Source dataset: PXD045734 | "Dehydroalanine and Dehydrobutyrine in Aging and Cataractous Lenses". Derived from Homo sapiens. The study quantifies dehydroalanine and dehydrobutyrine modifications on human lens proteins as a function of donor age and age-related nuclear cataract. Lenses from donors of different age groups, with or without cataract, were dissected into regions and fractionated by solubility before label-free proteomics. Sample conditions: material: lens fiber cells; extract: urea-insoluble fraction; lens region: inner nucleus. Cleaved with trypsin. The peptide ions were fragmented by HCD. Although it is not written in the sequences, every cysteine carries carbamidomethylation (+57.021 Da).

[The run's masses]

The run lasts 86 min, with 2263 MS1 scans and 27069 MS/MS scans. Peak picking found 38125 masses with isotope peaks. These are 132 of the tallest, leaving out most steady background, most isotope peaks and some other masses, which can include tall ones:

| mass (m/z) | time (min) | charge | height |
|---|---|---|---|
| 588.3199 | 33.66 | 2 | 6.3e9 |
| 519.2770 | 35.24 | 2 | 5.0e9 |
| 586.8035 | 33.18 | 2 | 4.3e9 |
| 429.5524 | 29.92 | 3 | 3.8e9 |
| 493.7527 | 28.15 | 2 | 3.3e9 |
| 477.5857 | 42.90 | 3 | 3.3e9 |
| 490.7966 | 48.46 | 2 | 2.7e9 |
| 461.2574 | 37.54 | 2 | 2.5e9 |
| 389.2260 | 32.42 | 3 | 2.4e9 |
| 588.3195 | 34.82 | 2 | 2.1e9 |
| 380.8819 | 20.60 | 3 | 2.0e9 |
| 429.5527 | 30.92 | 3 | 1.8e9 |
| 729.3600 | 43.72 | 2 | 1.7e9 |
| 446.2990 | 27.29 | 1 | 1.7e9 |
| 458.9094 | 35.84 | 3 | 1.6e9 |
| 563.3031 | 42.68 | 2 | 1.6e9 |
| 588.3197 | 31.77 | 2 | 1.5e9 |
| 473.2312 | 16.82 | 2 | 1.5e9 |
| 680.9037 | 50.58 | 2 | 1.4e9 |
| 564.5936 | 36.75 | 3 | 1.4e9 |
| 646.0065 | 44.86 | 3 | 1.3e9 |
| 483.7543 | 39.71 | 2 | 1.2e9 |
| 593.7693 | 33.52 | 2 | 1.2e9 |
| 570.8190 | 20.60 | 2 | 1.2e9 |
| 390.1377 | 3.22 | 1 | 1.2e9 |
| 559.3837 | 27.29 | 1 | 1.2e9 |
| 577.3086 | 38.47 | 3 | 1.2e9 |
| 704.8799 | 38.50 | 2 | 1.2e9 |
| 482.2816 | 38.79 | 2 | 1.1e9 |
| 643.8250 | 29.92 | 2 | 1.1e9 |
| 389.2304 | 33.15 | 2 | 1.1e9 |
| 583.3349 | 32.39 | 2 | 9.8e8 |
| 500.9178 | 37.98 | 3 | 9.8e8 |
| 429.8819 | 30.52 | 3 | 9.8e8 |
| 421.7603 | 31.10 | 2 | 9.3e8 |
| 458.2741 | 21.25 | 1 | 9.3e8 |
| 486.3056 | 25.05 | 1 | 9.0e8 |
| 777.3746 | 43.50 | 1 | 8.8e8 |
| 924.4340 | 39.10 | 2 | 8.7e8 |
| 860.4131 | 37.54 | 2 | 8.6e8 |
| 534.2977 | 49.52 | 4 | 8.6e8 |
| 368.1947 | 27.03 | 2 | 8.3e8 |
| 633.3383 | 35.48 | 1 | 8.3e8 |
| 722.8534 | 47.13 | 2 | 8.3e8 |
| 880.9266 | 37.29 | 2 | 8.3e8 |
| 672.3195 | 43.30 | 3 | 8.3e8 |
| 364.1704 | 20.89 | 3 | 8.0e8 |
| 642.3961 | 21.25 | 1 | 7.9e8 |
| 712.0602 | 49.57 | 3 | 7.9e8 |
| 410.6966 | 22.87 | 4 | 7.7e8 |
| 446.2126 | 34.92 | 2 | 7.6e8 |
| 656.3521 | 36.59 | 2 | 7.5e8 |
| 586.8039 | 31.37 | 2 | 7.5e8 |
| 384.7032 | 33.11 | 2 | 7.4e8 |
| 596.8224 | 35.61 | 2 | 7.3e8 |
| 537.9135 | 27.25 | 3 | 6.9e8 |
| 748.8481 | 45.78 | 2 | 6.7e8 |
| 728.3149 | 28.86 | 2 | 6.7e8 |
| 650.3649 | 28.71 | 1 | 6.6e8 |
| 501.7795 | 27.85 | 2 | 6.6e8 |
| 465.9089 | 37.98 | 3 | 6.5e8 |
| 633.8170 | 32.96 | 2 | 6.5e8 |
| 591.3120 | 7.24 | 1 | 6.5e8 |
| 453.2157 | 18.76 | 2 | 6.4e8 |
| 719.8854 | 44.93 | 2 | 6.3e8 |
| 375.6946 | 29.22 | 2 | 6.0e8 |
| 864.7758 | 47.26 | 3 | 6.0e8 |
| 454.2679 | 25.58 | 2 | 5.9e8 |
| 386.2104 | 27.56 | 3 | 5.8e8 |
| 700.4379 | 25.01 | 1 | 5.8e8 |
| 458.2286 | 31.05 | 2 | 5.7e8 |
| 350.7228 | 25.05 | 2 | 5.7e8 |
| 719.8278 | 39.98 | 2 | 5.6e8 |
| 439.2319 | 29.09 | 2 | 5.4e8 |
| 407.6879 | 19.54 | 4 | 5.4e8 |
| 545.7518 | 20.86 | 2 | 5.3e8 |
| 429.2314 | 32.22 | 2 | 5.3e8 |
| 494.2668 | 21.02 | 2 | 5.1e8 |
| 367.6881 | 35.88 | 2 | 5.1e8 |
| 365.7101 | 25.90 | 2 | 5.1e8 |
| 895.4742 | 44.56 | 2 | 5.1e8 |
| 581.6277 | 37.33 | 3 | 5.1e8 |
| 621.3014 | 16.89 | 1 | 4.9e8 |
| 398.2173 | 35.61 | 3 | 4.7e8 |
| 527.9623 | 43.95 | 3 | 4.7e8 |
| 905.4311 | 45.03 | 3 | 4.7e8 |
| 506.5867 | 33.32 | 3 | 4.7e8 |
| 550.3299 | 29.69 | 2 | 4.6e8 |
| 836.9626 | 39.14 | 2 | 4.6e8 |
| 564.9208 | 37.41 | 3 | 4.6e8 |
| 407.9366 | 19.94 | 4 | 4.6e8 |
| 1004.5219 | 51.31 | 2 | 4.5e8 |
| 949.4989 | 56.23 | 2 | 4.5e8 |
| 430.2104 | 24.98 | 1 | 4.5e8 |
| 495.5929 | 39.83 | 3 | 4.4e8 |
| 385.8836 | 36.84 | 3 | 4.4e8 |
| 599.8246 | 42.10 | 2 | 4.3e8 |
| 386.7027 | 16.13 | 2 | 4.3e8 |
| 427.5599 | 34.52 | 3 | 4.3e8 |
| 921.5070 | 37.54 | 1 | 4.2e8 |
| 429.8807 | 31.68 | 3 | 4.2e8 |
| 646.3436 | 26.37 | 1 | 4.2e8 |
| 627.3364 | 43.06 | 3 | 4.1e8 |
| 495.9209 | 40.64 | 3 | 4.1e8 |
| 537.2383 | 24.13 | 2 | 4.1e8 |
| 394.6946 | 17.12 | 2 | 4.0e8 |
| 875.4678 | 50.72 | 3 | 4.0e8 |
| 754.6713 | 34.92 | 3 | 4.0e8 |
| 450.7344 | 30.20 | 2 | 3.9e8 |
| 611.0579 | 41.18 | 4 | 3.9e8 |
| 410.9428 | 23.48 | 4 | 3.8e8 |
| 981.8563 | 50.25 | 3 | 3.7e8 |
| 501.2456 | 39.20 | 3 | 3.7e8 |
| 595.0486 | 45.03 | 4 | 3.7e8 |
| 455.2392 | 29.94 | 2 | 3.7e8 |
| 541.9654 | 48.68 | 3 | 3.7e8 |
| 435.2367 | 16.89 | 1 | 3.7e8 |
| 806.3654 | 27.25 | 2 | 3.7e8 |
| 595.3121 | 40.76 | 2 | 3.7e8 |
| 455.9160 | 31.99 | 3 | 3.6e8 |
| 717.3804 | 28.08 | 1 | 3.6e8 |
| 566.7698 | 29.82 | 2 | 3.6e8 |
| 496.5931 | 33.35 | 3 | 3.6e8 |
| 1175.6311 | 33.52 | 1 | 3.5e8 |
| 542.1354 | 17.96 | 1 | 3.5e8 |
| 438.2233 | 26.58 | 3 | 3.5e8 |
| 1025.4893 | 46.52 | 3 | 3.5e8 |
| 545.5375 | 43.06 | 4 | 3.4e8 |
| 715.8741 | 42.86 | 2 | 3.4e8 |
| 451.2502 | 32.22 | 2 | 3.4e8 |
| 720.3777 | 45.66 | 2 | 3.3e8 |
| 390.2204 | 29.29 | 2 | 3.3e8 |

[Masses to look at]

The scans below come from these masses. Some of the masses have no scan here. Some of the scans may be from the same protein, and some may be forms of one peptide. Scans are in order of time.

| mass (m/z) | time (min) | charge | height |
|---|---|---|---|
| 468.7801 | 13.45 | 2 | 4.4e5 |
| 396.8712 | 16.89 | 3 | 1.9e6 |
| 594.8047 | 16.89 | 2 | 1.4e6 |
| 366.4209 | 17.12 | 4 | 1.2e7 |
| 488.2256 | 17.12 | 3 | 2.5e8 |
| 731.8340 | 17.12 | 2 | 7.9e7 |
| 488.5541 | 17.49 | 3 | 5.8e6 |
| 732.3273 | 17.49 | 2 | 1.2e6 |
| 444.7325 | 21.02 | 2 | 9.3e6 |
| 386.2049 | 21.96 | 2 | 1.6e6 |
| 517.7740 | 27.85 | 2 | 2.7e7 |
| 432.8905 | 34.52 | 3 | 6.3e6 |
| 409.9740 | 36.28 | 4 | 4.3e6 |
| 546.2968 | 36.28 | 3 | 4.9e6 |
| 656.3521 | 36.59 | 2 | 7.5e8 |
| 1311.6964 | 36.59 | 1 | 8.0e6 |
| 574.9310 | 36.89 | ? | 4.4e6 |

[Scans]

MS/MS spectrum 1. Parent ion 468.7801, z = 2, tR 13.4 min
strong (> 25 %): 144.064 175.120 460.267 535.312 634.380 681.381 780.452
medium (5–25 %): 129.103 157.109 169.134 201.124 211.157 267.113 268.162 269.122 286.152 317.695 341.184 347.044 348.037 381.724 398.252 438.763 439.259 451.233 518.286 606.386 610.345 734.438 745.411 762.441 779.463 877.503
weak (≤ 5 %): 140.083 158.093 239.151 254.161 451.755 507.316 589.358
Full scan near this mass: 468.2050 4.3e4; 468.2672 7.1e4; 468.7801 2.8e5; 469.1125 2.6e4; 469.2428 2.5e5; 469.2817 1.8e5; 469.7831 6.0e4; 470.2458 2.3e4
Assignment: RVAAHVQR
Certainty: 0.99
Alternative assignments: none
Source protein: Filensin (BFSP1, Q12934)
Peak assignments: y(1)-H2O = 157.109 | y(1)-NH3 = 158.093 | y(1) = 175.120 | b(2)-NH3 = 239.151 | b(5)++ = 268.162 | y(2)-NH3 = 286.152 | b(6)++ = 317.695 | b(7)++ = 381.724 | b(4) = 398.252 | prec-NH3++ = 460.267 | a(5) = 507.316 | b(5)-NH3 = 518.286 | b(5) = 535.312 | a(6) = 606.386 | y(5) = 610.345 | b(6) = 634.380 | y(6) = 681.381 | b(7)-NH3 = 745.411 | b(7) = 762.441 | y(7) = 780.452

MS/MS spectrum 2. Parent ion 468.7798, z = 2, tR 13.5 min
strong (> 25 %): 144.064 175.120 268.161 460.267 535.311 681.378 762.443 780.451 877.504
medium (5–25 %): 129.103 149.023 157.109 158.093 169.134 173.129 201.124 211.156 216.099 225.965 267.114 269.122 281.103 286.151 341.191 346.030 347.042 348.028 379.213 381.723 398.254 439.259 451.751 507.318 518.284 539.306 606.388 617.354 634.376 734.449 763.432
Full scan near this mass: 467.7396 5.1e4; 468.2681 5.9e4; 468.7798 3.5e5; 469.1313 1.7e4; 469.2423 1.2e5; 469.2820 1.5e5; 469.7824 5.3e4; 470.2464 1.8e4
Same precursor as scan 1 and at about the same time. The peaks in common include that scan's b(5), b(5)++, b(6), b(7), b(7)++, y(1), y(6) and y(7).
Assignment: RVAAHVQR
Certainty: 0.99
Alternative assignments: none
Source protein: Filensin (BFSP1, Q12934)
Peak assignments: y(1)-H2O = 157.109 | y(1)-NH3 = 158.093 | y(1) = 175.120 | b(5)++ = 268.161 | y(2)-NH3 = 286.151 | y(6)++ = 341.191 | internal VAAH = 379.213 | b(7)++ = 381.723 | b(4) = 398.254 | prec-NH3++ = 460.267 | a(5) = 507.318 | b(5)-NH3 = 518.284 | b(5) = 535.311 | y(4) = 539.306 | a(6) = 606.388 | b(6)-NH3 = 617.354 | b(6) = 634.376 | y(6) = 681.378 | a(7) = 734.449 | b(7) = 762.443 | y(7)-NH3 = 763.432 | y(7) = 780.451

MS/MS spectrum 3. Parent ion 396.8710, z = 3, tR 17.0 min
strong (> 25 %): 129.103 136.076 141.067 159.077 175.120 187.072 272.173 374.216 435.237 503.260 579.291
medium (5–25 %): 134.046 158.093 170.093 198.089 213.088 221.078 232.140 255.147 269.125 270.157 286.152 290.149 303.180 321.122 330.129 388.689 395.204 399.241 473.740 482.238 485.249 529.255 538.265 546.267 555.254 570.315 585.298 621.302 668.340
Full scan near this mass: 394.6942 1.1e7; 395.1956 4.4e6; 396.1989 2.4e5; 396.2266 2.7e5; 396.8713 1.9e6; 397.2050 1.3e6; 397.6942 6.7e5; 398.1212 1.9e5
Assignment: LERQ(+0.98)GTEAQR
Certainty: 0.90
Alternative assignments: none
Source protein: Filensin (BFSP1, Q12934)
Peak assignments: y(1)-NH3 = 158.093 | y(1) = 175.120 | y(2)-NH3 = 286.152 | y(2) = 303.180 | y(3) = 374.216 | b(3) = 399.241 | y(8)++ = 473.740 | y(4)-H2O = 485.249 | y(4) = 503.260 | y(9)-H2O++ = 529.255 | y(9)++ = 538.265 | b(5) = 585.298 | b(6)-H2O = 668.340

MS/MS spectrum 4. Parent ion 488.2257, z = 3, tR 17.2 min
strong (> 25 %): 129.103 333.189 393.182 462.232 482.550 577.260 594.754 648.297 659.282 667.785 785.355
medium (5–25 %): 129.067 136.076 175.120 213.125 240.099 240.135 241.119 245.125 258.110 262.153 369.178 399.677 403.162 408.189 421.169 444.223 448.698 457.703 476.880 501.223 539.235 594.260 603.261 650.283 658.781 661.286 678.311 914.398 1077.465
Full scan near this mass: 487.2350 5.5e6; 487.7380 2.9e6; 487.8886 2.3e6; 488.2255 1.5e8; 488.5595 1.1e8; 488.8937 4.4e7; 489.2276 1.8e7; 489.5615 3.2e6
Assignment: KEQYEHADEASR
Certainty: 0.99
Alternative assignments: none
Source protein: Filensin (BFSP1, Q12934)
Peak assignments: Imm-Y = 136.076 | y(1) = 175.120 | internal EQ-H2O = 240.099 | b(2)-H2O = 240.135 | b(2)-NH3 = 241.119 | y(2)-NH3 = 245.125 | internal EQ = 258.110 | y(2) = 262.153 | y(3) = 333.189 | b(3)-NH3 = 369.178 | y(7)++ = 393.182 | b(6)-NH3++ = 399.677 | b(6)++ = 408.189 | y(4)-H2O = 444.223 | y(8)-H2O++ = 448.698 | y(8)++ = 457.703 | y(4) = 462.232 | prec-NH3+++ = 482.550 | b(8)++ = 501.223 | y(9)++ = 539.235 | y(5) = 577.260 | y(10)-H2O++ = 594.260 | y(10)-NH3++ = 594.754 | y(10)++ = 603.261 | y(6) = 648.297 | y(11)-H2O++ = 658.781 | y(11)-H2O++ isotope = 659.282 | b(5)-NH3 = 661.286 | y(11)++ = 667.785 | b(5) = 678.311 | y(7) = 785.355 | y(8) = 914.398 | y(9) = 1077.465

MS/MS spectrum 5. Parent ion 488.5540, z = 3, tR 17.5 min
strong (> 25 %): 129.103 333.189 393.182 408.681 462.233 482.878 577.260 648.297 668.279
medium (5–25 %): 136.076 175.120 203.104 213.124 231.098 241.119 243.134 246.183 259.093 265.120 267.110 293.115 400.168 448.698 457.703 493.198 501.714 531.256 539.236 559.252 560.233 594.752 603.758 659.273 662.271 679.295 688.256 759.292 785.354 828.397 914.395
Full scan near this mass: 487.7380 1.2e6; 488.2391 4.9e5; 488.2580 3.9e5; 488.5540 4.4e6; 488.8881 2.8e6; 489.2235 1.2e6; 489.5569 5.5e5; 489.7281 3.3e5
Against scan 4, this peptide measures about 0.98 Da heavier. Shared peaks include that scan's y(4), y(5), y(6), y(7), y(7)++, y(8), y(8)++ and y(9)++. Moved by the same mass, divided by the ion's charge: scan 4's b(5) to 679.295, b(6)++ to 408.681, b(8)++ to 501.714, y(10)++ to 603.758, y(11)++ to 668.279.
Assignment: KEQ(+0.98)YEHADEASR
Certainty: 0.99
Alternative assignments: none
Source protein: Filensin (BFSP1, Q12934)
Peak assignments: Imm-Y = 136.076 | y(1) = 175.120 | internal EQ(+0.98)-CO = 231.098 | b(2)-NH3 = 241.119 | internal EQ(+0.98) = 259.093 | internal Q(+0.98)Y-CO = 265.120 | internal EH = 267.110 | internal Q(+0.98)Y = 293.115 | y(3) = 333.189 | y(7)++ = 393.182 | b(6)-NH3++ = 400.168 | b(6)++ = 408.681 | y(8)-H2O++ = 448.698 | y(8)++ = 457.703 | y(4) = 462.233 | prec-NH3+++ = 482.878 | b(8)-NH3++ = 493.198 | b(8)++ = 501.714 | y(9)++ = 539.236 | y(5)-H2O = 559.252 | y(5)-NH3 = 560.233 | y(5) = 577.260 | y(10)-H2O++ = 594.752 | y(10)++ = 603.758 | y(6) = 648.297 | y(11)-H2O++ = 659.273 | b(5)-NH3 = 662.271 | y(11)++ = 668.279 | b(5) = 679.295 | y(7) = 785.354 | y(8) = 914.395

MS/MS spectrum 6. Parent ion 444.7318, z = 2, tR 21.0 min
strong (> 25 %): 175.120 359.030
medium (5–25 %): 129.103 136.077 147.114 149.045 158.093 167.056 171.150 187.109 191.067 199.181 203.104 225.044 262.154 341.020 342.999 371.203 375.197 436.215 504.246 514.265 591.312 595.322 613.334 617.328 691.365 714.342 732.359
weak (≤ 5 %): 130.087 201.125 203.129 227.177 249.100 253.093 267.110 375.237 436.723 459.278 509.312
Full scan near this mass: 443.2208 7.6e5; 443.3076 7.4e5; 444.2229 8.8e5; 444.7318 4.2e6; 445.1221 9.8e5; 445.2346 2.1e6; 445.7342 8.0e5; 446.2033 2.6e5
Assignment: RDLEAER
Certainty: 0.99
Alternative assignments: none
Source protein: Filensin (BFSP1, Q12934)
Peak assignments: y(1)-NH3 = 158.093 | y(1) = 175.120 | y(3) = 375.197 | prec-NH3++ = 436.215 | y(4) = 504.246 | b(4) = 514.265 | y(5) = 617.328 | b(6) = 714.342 | y(6) = 732.359

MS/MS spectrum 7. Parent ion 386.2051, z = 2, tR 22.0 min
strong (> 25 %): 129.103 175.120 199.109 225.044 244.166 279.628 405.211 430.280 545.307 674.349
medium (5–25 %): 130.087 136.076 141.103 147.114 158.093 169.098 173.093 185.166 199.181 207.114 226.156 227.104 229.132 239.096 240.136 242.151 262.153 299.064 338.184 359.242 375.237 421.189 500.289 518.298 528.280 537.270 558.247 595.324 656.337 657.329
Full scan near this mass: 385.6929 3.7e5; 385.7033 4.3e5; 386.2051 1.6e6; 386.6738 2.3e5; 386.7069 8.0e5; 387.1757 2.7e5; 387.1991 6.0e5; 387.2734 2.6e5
Assignment: PEDALAR
Certainty: 0.99
Alternative assignments: none
Source protein: Filensin (BFSP1, Q12934)
Peak assignments: y(1)-NH3 = 158.093 | y(1) = 175.120 | a(2) = 199.109 | b(2) = 227.104 | y(2)-NH3 = 229.132 | y(3) = 359.242 | y(4) = 430.280 | y(5)-NH3 = 528.280 | y(5) = 545.307 | y(6)-H2O = 656.337 | y(6)-NH3 = 657.329 | y(6) = 674.349

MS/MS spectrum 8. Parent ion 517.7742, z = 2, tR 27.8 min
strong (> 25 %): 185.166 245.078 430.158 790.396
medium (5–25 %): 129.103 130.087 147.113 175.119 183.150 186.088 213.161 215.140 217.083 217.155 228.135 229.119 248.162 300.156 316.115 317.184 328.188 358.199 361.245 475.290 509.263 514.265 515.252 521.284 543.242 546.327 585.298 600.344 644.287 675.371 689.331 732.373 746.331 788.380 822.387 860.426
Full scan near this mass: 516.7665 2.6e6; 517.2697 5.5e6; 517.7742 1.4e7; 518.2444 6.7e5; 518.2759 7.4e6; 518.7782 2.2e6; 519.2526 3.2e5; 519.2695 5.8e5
Assignment: RQ(+0.98)LDAFQR
Certainty: 0.60
Alternative assignments: anything else (confidence 0.40)
Source protein: Filensin (BFSP1, Q12934), if the peptide is right
Peak assignments: y(1) = 175.119 | prec-NH3++ = 509.263 | b(4) = 514.265 | y(4) = 521.284 | b(5) = 585.298 | b(6) = 732.373 | b(7) = 860.426

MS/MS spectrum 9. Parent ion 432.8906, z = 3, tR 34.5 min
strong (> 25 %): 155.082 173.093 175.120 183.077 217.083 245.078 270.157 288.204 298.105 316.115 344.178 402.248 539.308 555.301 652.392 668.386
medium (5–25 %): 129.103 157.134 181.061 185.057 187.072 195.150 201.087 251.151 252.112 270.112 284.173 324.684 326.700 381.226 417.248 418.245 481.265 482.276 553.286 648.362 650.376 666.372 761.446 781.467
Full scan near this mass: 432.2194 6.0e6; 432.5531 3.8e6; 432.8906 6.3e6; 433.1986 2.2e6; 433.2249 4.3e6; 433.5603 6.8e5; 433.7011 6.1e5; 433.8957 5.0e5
Assignment: none found

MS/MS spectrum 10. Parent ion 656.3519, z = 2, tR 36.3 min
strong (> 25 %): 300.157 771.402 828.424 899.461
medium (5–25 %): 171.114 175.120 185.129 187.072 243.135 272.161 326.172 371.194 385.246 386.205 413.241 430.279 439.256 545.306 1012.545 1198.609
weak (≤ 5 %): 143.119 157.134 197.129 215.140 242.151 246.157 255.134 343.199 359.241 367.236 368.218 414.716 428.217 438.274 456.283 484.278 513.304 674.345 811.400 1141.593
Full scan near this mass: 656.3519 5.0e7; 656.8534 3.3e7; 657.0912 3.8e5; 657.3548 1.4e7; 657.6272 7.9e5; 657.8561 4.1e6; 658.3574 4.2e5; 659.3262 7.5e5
Compared with scan 7, the neutral mass is about 540.29 Da heavier. The peaks in common include scan 7's y(1), y(3), y(4), y(5) and y(6).
Assignment: LGELAGPEDALAR
Certainty: 0.99
Alternative assignments: none
Source protein: Filensin (BFSP1, Q12934)
Peak assignments: a(2) = 143.119 | internal LA-CO = 157.134 | b(2) = 171.114 | y(1) = 175.120 | internal LA = 185.129 | internal GE = 187.072 | internal EL-CO = 215.140 | internal LAG = 242.151 | internal EL = 243.135 | y(2) = 246.157 | a(3) = 272.161 | b(3) = 300.157 | y(3) = 359.241 | internal GELA = 371.194 | a(4) = 385.246 | y(7)++ = 386.205 | b(4) = 413.241 | y(8)++ = 414.716 | y(4) = 430.279 | a(5) = 456.283 | b(5) = 484.278 | y(5) = 545.306 | y(6) = 674.345 | y(7) = 771.402 | y(8)-NH3 = 811.400 | y(8) = 828.424 | y(9) = 899.461 | y(10) = 1012.545 | y(11) = 1141.593 | y(12) = 1198.609

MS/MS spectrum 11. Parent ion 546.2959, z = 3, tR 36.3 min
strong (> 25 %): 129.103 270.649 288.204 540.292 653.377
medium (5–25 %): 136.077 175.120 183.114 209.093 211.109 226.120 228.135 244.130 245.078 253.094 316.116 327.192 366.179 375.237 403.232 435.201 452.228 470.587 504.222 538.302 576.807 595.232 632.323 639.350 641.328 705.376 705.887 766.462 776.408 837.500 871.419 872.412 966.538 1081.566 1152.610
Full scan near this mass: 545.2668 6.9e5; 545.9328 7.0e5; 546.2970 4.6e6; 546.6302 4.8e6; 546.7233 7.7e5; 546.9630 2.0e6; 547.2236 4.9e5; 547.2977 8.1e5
Assignment: LNKEADEALLHN(+0.98)LR
Certainty: 0.99
Alternative assignments: none
Source protein: Filensin (BFSP1, Q12934)
Peak assignments: y(1) = 175.120 | b(2)-NH3 = 211.109 | b(2) = 228.135 | internal DE = 245.078 | internal HN(+0.98) = 253.094 | y(4)++ = 270.649 | y(2) = 288.204 | internal EAD = 316.116 | y(5)++ = 327.192 | internal LHN(+0.98) = 366.179 | y(3) = 403.232 | y(12)+++ = 470.587 | b(5)-H2O = 538.302 | y(4) = 540.292 | y(10)++ = 576.807 | y(11)-H2O++ = 632.323 | y(11)++ = 641.328 | y(5) = 653.377 | y(12)++ = 705.376 | y(6) = 766.462 | y(7) = 837.500 | b(8) = 871.419 | y(8) = 966.538 | y(9) = 1081.566 | y(10) = 1152.610

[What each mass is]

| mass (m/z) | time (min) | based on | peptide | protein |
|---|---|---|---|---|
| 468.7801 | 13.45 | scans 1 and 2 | RVAAHVQR | BFSP1 |
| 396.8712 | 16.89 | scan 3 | LERQ(+0.98)GTEAQR | BFSP1 |
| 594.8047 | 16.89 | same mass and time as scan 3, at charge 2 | LERQ(+0.98)GTEAQR | BFSP1 |
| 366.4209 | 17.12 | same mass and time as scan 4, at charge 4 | KEQYEHADEASR | BFSP1 |
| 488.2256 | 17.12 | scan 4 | KEQYEHADEASR | BFSP1 |
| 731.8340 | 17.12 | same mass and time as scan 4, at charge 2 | KEQYEHADEASR | BFSP1 |
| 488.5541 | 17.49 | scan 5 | KEQ(+0.98)YEHADEASR | BFSP1 |
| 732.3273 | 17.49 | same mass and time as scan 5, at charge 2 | KEQ(+0.98)YEHADEASR | BFSP1 |
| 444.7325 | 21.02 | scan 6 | RDLEAER | BFSP1 |
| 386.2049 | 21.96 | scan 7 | PEDALAR | BFSP1 |
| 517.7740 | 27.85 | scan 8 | RQ(+0.98)LDAFQR (uncertain) | BFSP1, if the peptide is right |
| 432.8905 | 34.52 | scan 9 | no label | - |
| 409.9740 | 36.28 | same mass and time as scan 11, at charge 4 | LNKEADEALLHN(+0.98)LR | BFSP1 |
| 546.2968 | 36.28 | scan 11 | LNKEADEALLHN(+0.98)LR | BFSP1 |
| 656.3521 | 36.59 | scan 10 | LGELAGPEDALAR | BFSP1 |
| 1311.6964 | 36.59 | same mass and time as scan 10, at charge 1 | LGELAGPEDALAR | BFSP1 |
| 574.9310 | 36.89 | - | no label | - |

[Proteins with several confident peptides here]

- Scans 1, 2, 3, 4, 5, 6, 7, 10 and 11: 7 peptides of Filensin (BFSP1, Q12934). These scans cover residues 12-23, 50-57, 78-90, 100-106, 109-118 and 144-157 of its 665 residues. Scan 8 may belong here too.